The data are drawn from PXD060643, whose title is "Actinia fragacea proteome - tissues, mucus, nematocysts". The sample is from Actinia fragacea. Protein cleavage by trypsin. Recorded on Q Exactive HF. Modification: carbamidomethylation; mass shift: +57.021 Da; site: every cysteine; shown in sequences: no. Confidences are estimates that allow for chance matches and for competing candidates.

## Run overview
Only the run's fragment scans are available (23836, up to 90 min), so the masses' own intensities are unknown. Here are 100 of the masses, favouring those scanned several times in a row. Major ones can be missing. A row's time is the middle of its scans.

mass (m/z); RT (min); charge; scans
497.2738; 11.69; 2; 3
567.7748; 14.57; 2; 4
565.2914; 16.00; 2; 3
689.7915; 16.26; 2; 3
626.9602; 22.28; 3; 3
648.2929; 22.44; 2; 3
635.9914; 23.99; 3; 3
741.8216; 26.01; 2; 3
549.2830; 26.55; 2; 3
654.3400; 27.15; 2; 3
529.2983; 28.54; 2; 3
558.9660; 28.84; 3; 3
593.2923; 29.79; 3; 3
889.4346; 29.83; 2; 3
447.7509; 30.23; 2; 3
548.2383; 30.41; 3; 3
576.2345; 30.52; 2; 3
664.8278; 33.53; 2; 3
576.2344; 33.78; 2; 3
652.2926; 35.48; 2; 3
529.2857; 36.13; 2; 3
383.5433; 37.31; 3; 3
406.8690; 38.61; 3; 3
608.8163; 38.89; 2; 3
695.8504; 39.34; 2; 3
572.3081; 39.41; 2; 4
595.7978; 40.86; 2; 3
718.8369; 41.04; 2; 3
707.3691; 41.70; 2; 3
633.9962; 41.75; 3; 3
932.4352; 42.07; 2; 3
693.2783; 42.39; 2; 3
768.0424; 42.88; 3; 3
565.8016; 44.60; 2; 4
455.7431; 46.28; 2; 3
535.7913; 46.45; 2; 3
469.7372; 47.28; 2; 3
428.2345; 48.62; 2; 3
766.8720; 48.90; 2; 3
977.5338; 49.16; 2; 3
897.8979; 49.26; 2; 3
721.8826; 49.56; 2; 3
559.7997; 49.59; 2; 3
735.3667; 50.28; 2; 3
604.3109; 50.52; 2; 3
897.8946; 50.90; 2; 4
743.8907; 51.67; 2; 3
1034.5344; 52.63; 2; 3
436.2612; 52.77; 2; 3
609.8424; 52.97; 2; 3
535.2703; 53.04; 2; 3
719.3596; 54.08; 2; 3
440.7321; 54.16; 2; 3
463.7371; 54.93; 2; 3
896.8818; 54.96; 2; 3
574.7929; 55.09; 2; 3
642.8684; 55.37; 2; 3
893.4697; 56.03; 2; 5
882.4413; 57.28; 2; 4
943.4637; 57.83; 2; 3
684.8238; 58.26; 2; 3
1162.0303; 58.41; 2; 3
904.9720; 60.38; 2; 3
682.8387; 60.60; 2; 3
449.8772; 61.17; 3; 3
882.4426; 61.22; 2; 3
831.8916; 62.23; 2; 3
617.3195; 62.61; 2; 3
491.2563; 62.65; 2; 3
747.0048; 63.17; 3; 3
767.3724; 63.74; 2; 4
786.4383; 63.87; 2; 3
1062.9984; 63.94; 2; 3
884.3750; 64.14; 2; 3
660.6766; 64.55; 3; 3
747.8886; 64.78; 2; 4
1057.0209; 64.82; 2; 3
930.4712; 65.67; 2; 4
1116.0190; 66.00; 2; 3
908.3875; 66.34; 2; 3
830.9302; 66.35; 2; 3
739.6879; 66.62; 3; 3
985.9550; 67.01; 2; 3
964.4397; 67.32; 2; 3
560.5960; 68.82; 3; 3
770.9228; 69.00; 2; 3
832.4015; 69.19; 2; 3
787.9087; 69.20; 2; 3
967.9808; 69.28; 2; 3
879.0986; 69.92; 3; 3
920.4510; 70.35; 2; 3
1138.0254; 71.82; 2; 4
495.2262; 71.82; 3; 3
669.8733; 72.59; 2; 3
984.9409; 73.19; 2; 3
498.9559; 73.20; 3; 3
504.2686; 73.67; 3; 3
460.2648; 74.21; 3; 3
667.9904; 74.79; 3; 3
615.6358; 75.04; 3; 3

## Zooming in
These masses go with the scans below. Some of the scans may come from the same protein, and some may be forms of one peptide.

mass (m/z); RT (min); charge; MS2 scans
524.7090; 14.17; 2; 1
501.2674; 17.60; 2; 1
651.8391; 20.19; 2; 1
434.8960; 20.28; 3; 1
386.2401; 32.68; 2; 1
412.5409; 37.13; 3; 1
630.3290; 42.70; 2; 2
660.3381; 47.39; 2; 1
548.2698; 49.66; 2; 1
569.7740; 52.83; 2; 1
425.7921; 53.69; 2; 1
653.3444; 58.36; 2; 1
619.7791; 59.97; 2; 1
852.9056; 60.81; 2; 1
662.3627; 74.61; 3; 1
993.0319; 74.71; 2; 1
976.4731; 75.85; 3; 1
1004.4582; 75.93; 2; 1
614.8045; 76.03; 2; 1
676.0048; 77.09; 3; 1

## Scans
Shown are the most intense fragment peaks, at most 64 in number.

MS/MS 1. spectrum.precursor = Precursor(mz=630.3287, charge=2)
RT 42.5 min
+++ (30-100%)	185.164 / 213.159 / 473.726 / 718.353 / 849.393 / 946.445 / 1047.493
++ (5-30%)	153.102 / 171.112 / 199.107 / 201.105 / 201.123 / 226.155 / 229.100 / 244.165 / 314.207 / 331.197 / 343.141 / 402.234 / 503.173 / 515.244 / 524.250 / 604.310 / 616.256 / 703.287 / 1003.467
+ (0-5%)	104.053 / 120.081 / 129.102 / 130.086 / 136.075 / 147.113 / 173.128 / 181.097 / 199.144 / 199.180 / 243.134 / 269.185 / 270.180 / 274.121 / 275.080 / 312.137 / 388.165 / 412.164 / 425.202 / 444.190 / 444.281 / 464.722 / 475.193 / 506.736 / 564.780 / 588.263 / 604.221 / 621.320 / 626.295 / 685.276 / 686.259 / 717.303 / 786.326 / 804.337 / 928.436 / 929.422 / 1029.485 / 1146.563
Top hit: none found

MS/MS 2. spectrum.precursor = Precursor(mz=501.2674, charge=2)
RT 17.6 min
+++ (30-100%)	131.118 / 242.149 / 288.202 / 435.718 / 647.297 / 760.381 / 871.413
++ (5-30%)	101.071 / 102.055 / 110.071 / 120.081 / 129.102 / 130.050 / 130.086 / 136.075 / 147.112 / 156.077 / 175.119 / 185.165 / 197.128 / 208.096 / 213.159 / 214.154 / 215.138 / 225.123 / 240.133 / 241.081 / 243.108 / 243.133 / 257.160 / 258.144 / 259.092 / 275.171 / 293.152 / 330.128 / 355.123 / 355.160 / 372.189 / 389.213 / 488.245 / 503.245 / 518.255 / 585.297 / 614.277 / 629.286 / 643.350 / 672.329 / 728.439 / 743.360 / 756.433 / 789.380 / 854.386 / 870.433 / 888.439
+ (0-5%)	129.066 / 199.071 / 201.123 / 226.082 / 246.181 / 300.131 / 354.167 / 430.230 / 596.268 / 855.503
Top hit: IQLEENQK (almost certain)
Assignments: y1 at 147.112, y2 at 275.171, y3 at 389.213, y4 at 518.255, y5 at 647.297, y6 at 760.381, y7 at 888.439, b2 at 242.149, y1-H2O at 129.102, y1-NH3 at 130.086, y2-H2O at 257.160, y2-NH3 at 258.144, y3-NH3 at 372.189, y5-H2O at 629.286, y6-NH3 at 743.360, y7-H2O at 870.433, y7-NH3 at 871.413, y7-H2O(2+) at 435.718, b2-NH3 at 225.123, a2 at 214.154, int LE-CO at 215.138, int EE-H2O at 241.081, int NQ at 243.108, int LE at 243.133, int EE at 259.092, Imm-Q at 101.071, Imm-E at 102.055

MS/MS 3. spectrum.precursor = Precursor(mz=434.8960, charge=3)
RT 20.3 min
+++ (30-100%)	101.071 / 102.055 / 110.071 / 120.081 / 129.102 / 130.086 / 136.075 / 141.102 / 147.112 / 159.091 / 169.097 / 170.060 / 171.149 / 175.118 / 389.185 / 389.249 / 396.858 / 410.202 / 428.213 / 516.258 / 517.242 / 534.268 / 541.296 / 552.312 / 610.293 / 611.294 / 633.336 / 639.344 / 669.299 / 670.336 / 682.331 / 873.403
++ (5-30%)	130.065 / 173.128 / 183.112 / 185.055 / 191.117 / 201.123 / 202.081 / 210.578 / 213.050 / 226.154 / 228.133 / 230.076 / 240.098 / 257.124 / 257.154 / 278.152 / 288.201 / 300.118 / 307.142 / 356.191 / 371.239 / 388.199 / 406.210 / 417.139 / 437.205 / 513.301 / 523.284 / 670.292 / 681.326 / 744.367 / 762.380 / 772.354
Top hit: KPDSIEVQQMK (almost certain)
Assignments: y1 at 147.112, y2 at 278.152, y3 at 406.210, y4 at 534.268, y5 at 633.336, y6 at 762.380, b2 at 226.154, b4 at 428.213, b5 at 541.296, b6 at 670.336, y1-H2O at 129.102, y1-NH3 at 130.086, y3-H2O at 388.199, y3-NH3 at 389.185, y4-H2O at 516.258, y4-NH3 at 517.242, y6-H2O at 744.367, b4-H2O at 410.202, b5-H2O at 523.284, a5 at 513.301, int PDS at 300.118, int VQQ at 356.191, Imm-Q at 101.071, Imm-E at 102.055

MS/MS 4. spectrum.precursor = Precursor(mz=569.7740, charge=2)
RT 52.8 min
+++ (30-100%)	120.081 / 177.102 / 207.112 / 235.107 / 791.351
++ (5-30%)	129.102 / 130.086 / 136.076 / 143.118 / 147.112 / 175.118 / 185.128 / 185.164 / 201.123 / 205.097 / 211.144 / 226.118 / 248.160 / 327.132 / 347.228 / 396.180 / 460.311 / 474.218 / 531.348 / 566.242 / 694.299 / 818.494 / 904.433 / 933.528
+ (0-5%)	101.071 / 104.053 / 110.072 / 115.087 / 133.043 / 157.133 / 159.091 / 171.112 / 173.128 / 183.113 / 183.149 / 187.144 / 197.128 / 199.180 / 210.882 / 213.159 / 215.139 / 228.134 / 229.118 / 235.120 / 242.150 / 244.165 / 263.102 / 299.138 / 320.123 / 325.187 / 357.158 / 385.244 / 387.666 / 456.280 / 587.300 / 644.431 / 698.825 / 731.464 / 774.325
Top hit: SFIPQMMER (almost certain)
Assignments: y1 at 175.118, y4 at 566.242, y5 at 694.299, y6 at 791.351, y6(2+) at 396.180, y7 at 904.433, b2 at 235.107, y6-NH3 at 774.325, y6-NH3(2+) at 387.666, a2 at 207.112, int IP-CO at 183.149, int IP at 211.144, int PQ at 226.118, int PQM at 357.158, Imm-Q at 101.071, Imm-M at 104.053, Imm-F at 120.081
Likely co-fragmented peptide: GFDSSLALVTK/2 at m/z 569.31, with y1 at 147.112, b2 at 205.097, y2 at 248.160, b3 at 320.123, y3 at 347.228, y4 at 460.311, y5 at 531.348, y6 at 644.431, y7 at 731.464, y8 at 818.494, y9 at 933.528

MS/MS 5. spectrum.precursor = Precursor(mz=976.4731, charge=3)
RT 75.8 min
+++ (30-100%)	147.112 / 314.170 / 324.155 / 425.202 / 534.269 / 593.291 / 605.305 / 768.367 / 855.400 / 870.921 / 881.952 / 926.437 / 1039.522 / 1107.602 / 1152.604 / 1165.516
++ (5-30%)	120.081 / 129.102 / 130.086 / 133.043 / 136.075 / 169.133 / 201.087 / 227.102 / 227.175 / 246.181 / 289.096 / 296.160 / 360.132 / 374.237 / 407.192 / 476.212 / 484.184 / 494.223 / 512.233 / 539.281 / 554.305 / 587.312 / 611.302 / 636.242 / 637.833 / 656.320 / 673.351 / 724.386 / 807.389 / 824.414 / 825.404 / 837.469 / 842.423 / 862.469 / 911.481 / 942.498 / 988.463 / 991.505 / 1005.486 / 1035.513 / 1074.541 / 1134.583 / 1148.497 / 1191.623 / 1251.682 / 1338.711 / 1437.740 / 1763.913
Top hit: EAILNDSVYCPPETSVLLASYACQVK (almost certain)
Assignments: y1 at 147.112, y2 at 246.181, y3 at 374.237, y4 at 534.269, y5 at 605.305, y6 at 768.367, y7 at 855.400, y8 at 926.437, y9 at 1039.522, y10 at 1152.604, y11 at 1251.682, y12 at 1338.711, y16(2+) at 881.952, b2 at 201.087, b3 at 314.170, b6 at 656.320, b8 at 842.423, b9 at 1005.486, b10 at 1165.516, y1-H2O at 129.102, y1-NH3 at 130.086, b3-H2O at 296.160, b8-H2O at 824.414, b8-NH3 at 825.404, b9-NH3 at 988.463, b10-NH3 at 1148.497, int PE at 227.102, int IL at 227.175, int CQ at 289.096, int PPE at 324.155, int ACQ at 360.132, int PPET at 425.202, int CPPE at 484.184, int PPETS at 512.233, int PPETSV at 611.302, Imm-C(cam) at 133.043, Imm-Y at 136.075

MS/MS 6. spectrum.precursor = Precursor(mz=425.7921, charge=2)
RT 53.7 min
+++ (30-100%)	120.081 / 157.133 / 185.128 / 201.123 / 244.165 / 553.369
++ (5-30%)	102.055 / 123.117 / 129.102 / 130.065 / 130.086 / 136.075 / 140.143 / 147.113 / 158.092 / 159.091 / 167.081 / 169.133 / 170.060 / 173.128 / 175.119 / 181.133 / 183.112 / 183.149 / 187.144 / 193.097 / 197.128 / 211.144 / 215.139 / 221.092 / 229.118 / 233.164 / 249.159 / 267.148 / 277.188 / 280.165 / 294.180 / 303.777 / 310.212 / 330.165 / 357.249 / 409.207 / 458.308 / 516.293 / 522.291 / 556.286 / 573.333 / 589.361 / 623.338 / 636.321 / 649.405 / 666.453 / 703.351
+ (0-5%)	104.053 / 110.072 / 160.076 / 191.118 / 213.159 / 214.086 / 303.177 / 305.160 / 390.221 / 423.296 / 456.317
Top hit: ALIPVLPK (almost certain)
Assignments: y1 at 147.113, y2 at 244.165, y3 at 357.249, y4 at 456.317, y5 at 553.369, y5(2+) at 277.188, y6 at 666.453, b2 at 185.128, y1-H2O at 129.102, y1-NH3 at 130.086, a2 at 157.133, int IPV at 310.212, int LIPV at 423.296

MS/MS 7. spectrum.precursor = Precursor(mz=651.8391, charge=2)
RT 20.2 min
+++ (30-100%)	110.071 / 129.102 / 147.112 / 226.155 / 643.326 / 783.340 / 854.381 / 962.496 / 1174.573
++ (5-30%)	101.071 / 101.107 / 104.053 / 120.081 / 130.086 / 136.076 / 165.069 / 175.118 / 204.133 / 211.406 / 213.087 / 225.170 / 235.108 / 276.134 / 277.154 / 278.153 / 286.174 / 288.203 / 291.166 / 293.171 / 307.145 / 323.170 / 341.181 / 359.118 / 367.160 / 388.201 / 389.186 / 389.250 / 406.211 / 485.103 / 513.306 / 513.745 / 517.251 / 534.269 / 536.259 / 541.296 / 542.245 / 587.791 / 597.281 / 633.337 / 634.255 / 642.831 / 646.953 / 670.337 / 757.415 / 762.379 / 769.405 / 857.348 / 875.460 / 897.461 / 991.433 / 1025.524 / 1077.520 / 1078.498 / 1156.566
Same neutral mass as scan 3, at another charge and at about the same time. Shared peaks include that scan's b5, b6, y1, y2, y3, y4, y5 and y6.
Top hit: KPDSIEVQQMK (almost certain)
Assignments: y1 at 147.112, y2 at 278.153, y3 at 406.211, y4 at 534.269, y5 at 633.337, y6 at 762.379, y7 at 875.460, y8 at 962.496, y9 at 1077.520, y10 at 1174.573, y10(2+) at 587.791, b2 at 226.155, b3 at 341.181, b5 at 541.296, b6 at 670.337, b7 at 769.405, b8 at 897.461, b9 at 1025.524, b10 at 1156.566, y1-H2O at 129.102, y1-NH3 at 130.086, y3-H2O at 388.201, y3-NH3 at 389.186, b3-H2O at 323.170, a1 at 101.107, parent-H2O(2+) at 642.831, parent-NH3(2+) at 643.326, int PD at 213.087, int PDSIE at 542.245, Imm-Q at 101.071, Imm-M at 104.053

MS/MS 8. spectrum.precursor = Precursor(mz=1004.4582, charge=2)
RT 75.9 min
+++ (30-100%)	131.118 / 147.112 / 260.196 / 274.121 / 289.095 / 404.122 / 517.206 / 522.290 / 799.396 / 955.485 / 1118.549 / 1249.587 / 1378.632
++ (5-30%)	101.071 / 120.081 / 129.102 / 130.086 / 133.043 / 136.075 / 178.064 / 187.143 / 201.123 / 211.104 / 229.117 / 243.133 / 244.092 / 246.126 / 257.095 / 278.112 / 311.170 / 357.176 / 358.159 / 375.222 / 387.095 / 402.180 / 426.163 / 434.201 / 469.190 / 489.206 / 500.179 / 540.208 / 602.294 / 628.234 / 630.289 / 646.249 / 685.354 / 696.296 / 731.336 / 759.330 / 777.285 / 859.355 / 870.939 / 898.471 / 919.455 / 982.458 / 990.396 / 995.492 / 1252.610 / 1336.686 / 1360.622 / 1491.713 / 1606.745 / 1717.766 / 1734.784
Top hit: ICQDLEMYGVNYFDIK (highly likely)
Assignments: y1 at 147.112, y2 at 260.196, y3 at 375.222, y4 at 522.290, y5 at 685.354, y6 at 799.396, y7 at 898.471, y8 at 955.485, y9 at 1118.549, y10 at 1249.587, y11 at 1378.632, y12 at 1491.713, y13 at 1606.745, y14 at 1734.784, b2 at 274.121, b3 at 402.180, b4 at 517.206, b5 at 630.289, b6 at 759.330, y1-H2O at 129.102, y1-NH3 at 130.086, y11-H2O at 1360.622, y14-NH3 at 1717.766, b4-NH3 at 500.179, a2 at 246.126, a5 at 602.294, a6 at 731.336, int DL-CO at 201.123, int DL at 229.117, int LE at 243.133, int QD at 244.092, int NY at 278.112, int CQ at 289.095, int QDL at 357.176, int DLE at 358.159, int CQD at 404.122, int YFD at 426.163, int YGVN at 434.201, int NYFD at 540.208, Imm-Q at 101.071, Imm-F at 120.081, Imm-C(cam) at 133.043, Imm-Y at 136.075

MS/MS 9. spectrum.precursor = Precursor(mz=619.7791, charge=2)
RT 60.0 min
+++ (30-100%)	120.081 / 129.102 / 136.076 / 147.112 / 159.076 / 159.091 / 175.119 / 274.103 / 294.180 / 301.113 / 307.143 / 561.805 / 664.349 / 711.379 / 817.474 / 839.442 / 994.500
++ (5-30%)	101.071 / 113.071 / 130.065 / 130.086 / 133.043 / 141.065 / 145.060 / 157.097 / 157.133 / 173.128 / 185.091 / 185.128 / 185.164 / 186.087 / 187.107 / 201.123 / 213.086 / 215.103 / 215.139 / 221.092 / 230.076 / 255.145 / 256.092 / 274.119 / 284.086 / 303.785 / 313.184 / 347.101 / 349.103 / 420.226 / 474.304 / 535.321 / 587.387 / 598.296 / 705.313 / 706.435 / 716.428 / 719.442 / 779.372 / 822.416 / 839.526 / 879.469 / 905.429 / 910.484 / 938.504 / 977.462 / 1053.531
Top hit: TGDWDPFLCK (almost certain)
Assignments: y1 at 147.112, y2 at 307.143, y3 at 420.226, y5 at 664.349, y6 at 779.372, b2 at 159.076, b3 at 274.103, y1-H2O at 129.102, y1-NH3 at 130.086, b2-H2O at 141.065, b3-H2O at 256.092, Imm-F at 120.081, Imm-C(cam) at 133.043, Imm-W at 159.091

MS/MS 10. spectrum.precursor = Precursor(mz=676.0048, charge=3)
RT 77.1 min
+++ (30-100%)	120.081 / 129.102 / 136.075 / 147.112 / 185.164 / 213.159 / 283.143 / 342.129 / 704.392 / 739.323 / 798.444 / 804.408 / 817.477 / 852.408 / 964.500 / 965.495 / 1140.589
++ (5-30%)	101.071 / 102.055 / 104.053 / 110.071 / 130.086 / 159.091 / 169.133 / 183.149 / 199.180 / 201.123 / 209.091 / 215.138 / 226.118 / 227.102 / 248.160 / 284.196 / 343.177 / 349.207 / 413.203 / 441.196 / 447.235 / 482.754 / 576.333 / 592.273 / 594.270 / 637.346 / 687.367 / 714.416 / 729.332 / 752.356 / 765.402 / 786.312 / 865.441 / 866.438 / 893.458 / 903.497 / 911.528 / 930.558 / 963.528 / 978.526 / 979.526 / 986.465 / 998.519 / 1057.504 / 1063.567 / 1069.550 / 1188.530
Top hit: FYPEDVSEELIQNITTK (highly likely)
Assignments: y1 at 147.112, y2 at 248.160, y3 at 349.207, y5 at 576.333, y6 at 704.392, y7 at 817.477, y8 at 930.558, y1-H2O at 129.102, y1-NH3 at 130.086, y6-NH3 at 687.367, a2 at 283.143, int PED at 342.129, int PEDV at 441.196, Imm-Q at 101.071, Imm-E at 102.055, Imm-F at 120.081, Imm-Y at 136.075
Likely co-fragmented peptide: IMAHAIQQAVLLGYNEEK/3 at m/z 676.69, with b6 at 637.346, y6 at 739.323, b7 at 765.402, y7 at 852.408, b8 at 893.458, b9 at 964.500, y8 at 965.495, b10 at 1063.567

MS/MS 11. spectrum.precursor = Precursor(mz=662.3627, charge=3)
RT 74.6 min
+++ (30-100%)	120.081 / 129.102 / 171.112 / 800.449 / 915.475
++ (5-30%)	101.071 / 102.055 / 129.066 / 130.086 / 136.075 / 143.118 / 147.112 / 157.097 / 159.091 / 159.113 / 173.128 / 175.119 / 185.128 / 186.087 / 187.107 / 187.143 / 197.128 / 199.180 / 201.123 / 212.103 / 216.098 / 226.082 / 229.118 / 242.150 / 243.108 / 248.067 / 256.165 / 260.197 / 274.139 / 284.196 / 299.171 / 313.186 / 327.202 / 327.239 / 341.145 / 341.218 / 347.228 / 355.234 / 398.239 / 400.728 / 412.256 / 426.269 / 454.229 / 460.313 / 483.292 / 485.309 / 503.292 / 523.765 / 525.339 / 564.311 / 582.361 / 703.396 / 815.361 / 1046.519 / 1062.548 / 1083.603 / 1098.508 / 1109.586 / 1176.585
Top hit: VALAAVGVQNFDPNEISLK (almost certain)
Assignments: y1 at 147.112, y2 at 260.197, y3 at 347.228, y4 at 460.313, y6 at 703.396, y7 at 800.449, y7(2+) at 400.728, y8 at 915.475, y9 at 1062.548, y10 at 1176.585, b2 at 171.112, b3 at 284.196, b4 at 355.234, b5 at 426.269, b6 at 525.339, b7 at 582.361, y1-H2O at 129.102, y1-NH3 at 130.086, a2 at 143.118, a4 at 327.239, int VG at 157.097, int IS-CO at 173.128, int AL at 185.128, int IS at 201.123, int PN at 212.103, int AAV at 242.150, int QN at 243.108, int ALA at 256.165, int AAVG at 299.171, int ALAA at 327.202, int PNE at 341.145, int PNEI at 454.229, Imm-Q at 101.071, Imm-E at 102.055, Imm-F at 120.081

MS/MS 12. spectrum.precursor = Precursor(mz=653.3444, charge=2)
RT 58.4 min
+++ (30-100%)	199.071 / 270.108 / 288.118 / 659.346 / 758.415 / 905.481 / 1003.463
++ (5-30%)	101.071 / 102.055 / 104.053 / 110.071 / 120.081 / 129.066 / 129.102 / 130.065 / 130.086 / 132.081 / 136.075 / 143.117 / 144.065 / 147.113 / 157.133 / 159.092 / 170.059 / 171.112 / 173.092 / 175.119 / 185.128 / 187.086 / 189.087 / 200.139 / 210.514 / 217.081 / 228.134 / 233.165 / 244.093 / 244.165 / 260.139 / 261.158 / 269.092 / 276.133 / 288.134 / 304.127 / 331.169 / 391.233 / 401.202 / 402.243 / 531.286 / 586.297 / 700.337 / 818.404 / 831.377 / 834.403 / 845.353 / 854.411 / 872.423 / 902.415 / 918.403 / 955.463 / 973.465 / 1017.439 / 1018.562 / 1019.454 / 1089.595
Top hit: DTALFVQELNR (almost certain)
Assignments: y1 at 175.119, y3 at 402.243, y4 at 531.286, y5 at 659.346, y6 at 758.415, y7 at 905.481, y8 at 1018.562, y9 at 1089.595, b2 at 217.081, b3 at 288.118, b4 at 401.202, b2-H2O at 199.071, b3-H2O at 270.108, a2 at 189.087, int AL-CO at 157.133, int TA at 173.092, int AL at 185.128, int VQ-CO at 200.139, int VQ at 228.134, int LF-CO at 233.165, int LF at 261.158, Imm-Q at 101.071, Imm-E at 102.055, Imm-F at 120.081

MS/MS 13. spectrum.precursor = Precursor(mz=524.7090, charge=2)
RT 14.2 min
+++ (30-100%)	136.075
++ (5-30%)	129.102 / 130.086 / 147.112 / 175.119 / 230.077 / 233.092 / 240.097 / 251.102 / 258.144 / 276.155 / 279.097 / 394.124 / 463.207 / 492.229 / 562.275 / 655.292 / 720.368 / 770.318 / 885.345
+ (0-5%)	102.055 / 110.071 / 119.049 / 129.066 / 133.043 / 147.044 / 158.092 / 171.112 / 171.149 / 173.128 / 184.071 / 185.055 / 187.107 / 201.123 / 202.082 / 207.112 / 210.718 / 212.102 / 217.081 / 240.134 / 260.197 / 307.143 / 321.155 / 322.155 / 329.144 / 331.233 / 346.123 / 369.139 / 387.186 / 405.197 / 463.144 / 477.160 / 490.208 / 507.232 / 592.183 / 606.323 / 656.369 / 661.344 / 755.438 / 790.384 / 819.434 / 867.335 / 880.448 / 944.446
Top hit: YDDYSEEK (almost certain)
Assignments: y1 at 147.112, y2 at 276.155, y3 at 405.197, y4 at 492.229, y5 at 655.292, y6 at 770.318, y7 at 885.345, b2 at 279.097, b3 at 394.124, y1-H2O at 129.102, y1-NH3 at 130.086, y2-H2O at 258.144, y3-H2O at 387.186, y7-H2O at 867.335, a2 at 251.102, int SE at 217.081, int SEE at 346.123, Imm-E at 102.055, Imm-Y at 136.075

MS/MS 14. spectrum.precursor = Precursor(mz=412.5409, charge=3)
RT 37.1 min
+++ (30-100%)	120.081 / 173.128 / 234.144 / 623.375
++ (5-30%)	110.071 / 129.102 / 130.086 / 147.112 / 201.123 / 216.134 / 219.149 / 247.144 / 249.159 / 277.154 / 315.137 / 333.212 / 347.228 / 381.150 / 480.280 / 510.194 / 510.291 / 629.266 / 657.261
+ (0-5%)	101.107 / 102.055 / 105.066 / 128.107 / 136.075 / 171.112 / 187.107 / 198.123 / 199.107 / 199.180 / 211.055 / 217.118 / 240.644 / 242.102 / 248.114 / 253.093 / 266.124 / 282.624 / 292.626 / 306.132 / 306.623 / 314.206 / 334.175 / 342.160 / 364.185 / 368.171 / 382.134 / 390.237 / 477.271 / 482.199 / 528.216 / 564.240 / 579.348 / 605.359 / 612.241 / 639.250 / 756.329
Top hit: no peptide assigned

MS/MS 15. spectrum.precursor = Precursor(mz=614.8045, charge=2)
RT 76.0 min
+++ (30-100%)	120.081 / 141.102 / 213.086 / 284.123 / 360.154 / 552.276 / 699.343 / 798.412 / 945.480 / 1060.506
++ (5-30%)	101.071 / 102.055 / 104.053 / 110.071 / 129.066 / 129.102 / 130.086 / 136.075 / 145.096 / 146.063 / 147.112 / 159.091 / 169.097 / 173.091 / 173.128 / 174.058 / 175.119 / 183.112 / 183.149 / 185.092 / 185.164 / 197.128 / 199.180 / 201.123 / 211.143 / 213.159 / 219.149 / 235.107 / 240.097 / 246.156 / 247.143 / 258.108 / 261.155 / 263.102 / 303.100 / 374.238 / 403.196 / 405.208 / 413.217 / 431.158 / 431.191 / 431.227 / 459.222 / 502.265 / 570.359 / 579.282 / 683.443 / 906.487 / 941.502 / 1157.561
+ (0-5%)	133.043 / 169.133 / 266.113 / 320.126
Top hit: APDFVFFTER (almost certain)
Assignments: y1 at 175.119, y3 at 405.208, y4 at 552.276, y5 at 699.343, y6 at 798.412, y7 at 945.480, y8 at 1060.506, y9 at 1157.561, y9(2+) at 579.282, b2 at 169.097, b3 at 284.123, b4 at 431.191, b3-H2O at 266.113, a2 at 141.102, a4 at 403.196, int PD-CO at 185.092, int PD at 213.086, int FV-CO at 219.149, int DF-CO at 235.107, int FV at 247.143, int DF at 263.102, int PDF at 360.154, int PDFV at 459.222, Imm-E at 102.055, Imm-F at 120.081

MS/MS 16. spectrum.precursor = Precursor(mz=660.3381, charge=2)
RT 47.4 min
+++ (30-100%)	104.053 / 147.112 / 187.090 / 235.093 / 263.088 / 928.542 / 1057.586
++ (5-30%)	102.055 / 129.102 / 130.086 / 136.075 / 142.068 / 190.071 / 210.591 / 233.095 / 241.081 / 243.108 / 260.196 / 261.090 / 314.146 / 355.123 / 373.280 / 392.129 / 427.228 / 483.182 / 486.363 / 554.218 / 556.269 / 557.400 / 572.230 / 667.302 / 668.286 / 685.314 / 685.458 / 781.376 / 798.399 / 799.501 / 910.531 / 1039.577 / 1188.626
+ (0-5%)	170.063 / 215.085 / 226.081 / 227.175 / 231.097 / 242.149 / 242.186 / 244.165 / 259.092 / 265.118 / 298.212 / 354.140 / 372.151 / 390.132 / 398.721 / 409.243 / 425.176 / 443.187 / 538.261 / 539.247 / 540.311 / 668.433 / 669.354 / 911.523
Top hit: MMEENQALLLK (almost certain)
Assignments: y1 at 147.112, y2 at 260.196, y3 at 373.280, y4 at 486.363, y5 at 557.400, y6 at 685.458, y7 at 799.501, y8 at 928.542, y9 at 1057.586, y10 at 1188.626, b2 at 263.088, b3 at 392.129, y1-H2O at 129.102, y1-NH3 at 130.086, y2-H2O at 242.186, y6-NH3 at 668.433, y8-H2O at 910.531, y8-NH3 at 911.523, y9-H2O at 1039.577, a2 at 235.093, int LL at 227.175, int EE-CO at 231.097, int ME-CO at 233.095, int EE-H2O at 241.081, int NQ at 243.108, int EE at 259.092, int ME at 261.090, int ALL at 298.212, int NQA at 314.146, int ENQ-H2O at 354.140, int ENQ at 372.151, int MEE at 390.132, int NQAL at 427.228, int ENQA at 443.187, Imm-E at 102.055, Imm-M at 104.053

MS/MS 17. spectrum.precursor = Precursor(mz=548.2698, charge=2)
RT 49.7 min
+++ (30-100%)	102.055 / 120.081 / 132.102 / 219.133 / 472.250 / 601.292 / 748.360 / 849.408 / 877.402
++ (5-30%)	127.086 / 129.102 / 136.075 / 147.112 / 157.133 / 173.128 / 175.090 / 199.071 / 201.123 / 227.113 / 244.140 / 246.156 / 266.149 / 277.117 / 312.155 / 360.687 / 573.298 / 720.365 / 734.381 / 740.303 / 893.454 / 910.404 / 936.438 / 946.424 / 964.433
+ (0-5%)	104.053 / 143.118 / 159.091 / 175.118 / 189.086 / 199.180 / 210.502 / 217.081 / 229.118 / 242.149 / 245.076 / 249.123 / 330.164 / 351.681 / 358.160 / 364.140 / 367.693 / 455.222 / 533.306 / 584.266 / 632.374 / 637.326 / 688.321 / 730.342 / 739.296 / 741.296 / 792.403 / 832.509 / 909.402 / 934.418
Top hit: SRIDEFESL (almost certain)
Assignments: y1 at 132.102, y2 at 219.133, b2 at 244.140, b4 at 472.250, b5 at 601.292, b6 at 748.360, b7 at 877.402, b8 at 964.433, y2-H2O at 201.123, y3-H2O at 330.164, b2-NH3 at 227.113, b4-NH3 at 455.222, b5-NH3 at 584.266, b8-H2O at 946.424, a5 at 573.298, a6 at 720.365, a7 at 849.408, a8 at 936.438, int ES-CO at 189.086, int ES-H2O at 199.071, int ES at 217.081, int ID at 229.118, int DE at 245.076, int EF-CO at 249.123, int EF at 277.117, int IDE at 358.160, Imm-E at 102.055, Imm-F at 120.081

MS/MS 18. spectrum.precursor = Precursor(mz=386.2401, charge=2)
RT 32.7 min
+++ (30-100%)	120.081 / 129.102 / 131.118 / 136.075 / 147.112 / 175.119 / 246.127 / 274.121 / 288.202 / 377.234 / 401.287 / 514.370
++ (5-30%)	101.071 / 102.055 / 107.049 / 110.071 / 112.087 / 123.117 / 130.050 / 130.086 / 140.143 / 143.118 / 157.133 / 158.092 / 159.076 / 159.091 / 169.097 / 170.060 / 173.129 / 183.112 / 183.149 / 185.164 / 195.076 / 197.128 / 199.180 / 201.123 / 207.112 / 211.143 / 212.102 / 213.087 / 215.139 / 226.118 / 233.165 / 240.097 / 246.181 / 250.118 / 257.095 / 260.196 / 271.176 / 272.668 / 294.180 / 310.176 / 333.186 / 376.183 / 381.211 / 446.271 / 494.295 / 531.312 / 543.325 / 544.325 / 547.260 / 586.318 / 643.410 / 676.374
Top hit: GAELLLR (highly likely)
Assignments: y1 at 175.119, y2 at 288.202, y3 at 401.287, y4 at 514.370, y5 at 643.410, y1-NH3 at 158.092, y2-NH3 at 271.176, b3-H2O at 240.097, a2 at 101.071, parent-H2O(2+) at 377.234, Imm-E at 102.055, Imm-R-NH3 at 112.087

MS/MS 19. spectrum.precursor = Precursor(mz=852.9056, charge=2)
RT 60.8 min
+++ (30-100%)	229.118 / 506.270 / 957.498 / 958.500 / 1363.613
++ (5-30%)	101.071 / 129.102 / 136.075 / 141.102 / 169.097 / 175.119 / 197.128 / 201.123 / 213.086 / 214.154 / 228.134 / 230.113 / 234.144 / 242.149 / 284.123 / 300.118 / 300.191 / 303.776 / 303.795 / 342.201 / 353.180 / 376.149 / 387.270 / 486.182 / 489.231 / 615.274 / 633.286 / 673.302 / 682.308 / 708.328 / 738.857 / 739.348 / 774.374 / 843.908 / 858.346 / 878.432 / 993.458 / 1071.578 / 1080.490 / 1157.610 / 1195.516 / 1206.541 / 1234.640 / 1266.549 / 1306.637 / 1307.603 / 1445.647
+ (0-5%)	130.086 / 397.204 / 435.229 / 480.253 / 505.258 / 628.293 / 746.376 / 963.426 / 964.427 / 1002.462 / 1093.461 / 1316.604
Top hit: DLLPADSDGLSDPYAR (almost certain)
Assignments: y1 at 175.119, y4 at 506.270, y6 at 708.328, y8 at 878.432, y9 at 993.458, y10 at 1080.490, y11 at 1195.516, y12 at 1266.549, y13 at 1363.613, y13(2+) at 682.308, y14(2+) at 738.857, b2 at 229.118, b3 at 342.201, y13-H2O(2+) at 673.302, a2 at 201.123, int PAD at 284.123, int SDP at 300.118, int DPY at 376.149, int LPAD at 397.204, int PADSD at 486.182, Imm-Y at 136.075

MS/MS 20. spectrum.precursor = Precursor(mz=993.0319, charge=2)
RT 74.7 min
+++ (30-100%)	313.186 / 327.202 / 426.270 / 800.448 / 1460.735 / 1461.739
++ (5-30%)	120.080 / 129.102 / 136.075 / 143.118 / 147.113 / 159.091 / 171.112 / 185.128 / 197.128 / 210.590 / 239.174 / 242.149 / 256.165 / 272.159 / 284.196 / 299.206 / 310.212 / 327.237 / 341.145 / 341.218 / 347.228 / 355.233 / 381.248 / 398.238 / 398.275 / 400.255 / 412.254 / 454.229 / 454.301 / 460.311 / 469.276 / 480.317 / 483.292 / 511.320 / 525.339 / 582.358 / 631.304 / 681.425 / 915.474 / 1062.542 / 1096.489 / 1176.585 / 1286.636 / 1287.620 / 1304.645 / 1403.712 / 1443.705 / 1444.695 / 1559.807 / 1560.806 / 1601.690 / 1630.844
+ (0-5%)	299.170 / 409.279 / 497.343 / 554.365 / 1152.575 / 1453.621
Same neutral mass as scan 11, at another charge and at about the same time. Shared peaks include that scan's b7, y1, y3, y4, y7, y8, y9 and y10.
Top hit: VALAAVGVQNFDPNEISLK (highly likely)
Assignments: y1 at 147.113, y3 at 347.228, y4 at 460.311, y7 at 800.448, y8 at 915.474, y9 at 1062.542, y10 at 1176.585, y11 at 1304.645, y12 at 1403.712, y13 at 1460.735, y14 at 1559.807, y15 at 1630.844, b2 at 171.112, b3 at 284.196, b4 at 355.233, b5 at 426.270, b6 at 525.339, b7 at 582.358, b8 at 681.425, y1-H2O at 129.102, y11-H2O at 1286.636, y11-NH3 at 1287.620, y13-NH3 at 1443.705, a2 at 143.118, a4 at 327.237, a5 at 398.275, a6 at 497.343, a7 at 554.365, int AL at 185.128, int AAV at 242.149, int ALA at 256.165, int AAVG at 299.170, int ALAA at 327.202, int PNE at 341.145, int PNEI at 454.229, Imm-F at 120.080, y13 isotope at 1461.739, y14 isotope at 1560.806

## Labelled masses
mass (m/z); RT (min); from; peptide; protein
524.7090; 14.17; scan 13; YDDYSEEK; Radixin-like (A0A6P8INA7)
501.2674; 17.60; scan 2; IQLEENQK; Radixin-like (A0A6P8INA7)
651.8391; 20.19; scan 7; KPDSIEVQQMK; a variant or close relative of Radixin-like (A0A6P8INA7)
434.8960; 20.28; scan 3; KPDSIEVQQMK; a variant or close relative of Radixin-like (A0A6P8INA7)
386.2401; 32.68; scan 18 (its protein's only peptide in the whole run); GAELLLR; Uncharacterized protein LOC116300910 (A0A6P8IG59) (rests on one peptide)
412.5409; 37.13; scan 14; no label; -
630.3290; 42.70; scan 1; no label; -
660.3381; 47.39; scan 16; MMEENQALLLK; Radixin-like (A0A6P8INA7)
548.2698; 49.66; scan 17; SRIDEFESL; a variant or close relative of Radixin-like (A0A6P8INA7)
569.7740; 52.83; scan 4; SFIPQMMER; Short-chain dehydrogenase/reductase 3 (A0A6P8I4L1)
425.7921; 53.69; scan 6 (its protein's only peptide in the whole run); ALIPVLPK; polyribonucleotide nucleotidyltransferase (A0A6P8HZY3) (rests on one peptide)
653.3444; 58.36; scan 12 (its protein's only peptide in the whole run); DTALFVQELNR; Trichohyalin-like isoform X1 (A0A6P8IDH8) (rests on one peptide)
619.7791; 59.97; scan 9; TGDWDPFLCK; Probable glycerol kinase (A0A6P8INL1)
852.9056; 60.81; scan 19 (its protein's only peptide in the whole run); DLLPADSDGLSDPYAR; Myoferlin-like isoform X1 (A0A6P8HAM2) (rests on one peptide)
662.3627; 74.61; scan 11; VALAAVGVQNFDPNEISLK; Protein lethal(2)essential for life-like (A0A6P8I5Z7)
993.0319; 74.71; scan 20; VALAAVGVQNFDPNEISLK; Protein lethal(2)essential for life-like (A0A6P8I5Z7)
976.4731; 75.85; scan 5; EAILNDSVYCPPETSVLLASYACQVK; a variant or close relative of Radixin-like (A0A6P8INA7)
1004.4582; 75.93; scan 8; ICQDLEMYGVNYFDIK; a variant or close relative of Radixin-like (A0A6P8INA7)
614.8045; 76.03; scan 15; APDFVFFTER; Radixin-like (A0A6P8INA7)
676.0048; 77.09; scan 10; FYPEDVSEELIQNITTK; Radixin-like (A0A6P8INA7)

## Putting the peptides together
- Scans 2, 3, 5, 7, 8, 10, 13, 15, 16 and 17: 9 peptides of Radixin-like (LOC116303169, A0A6P8INA7, Actinia tenebrosa) or of its close relatives.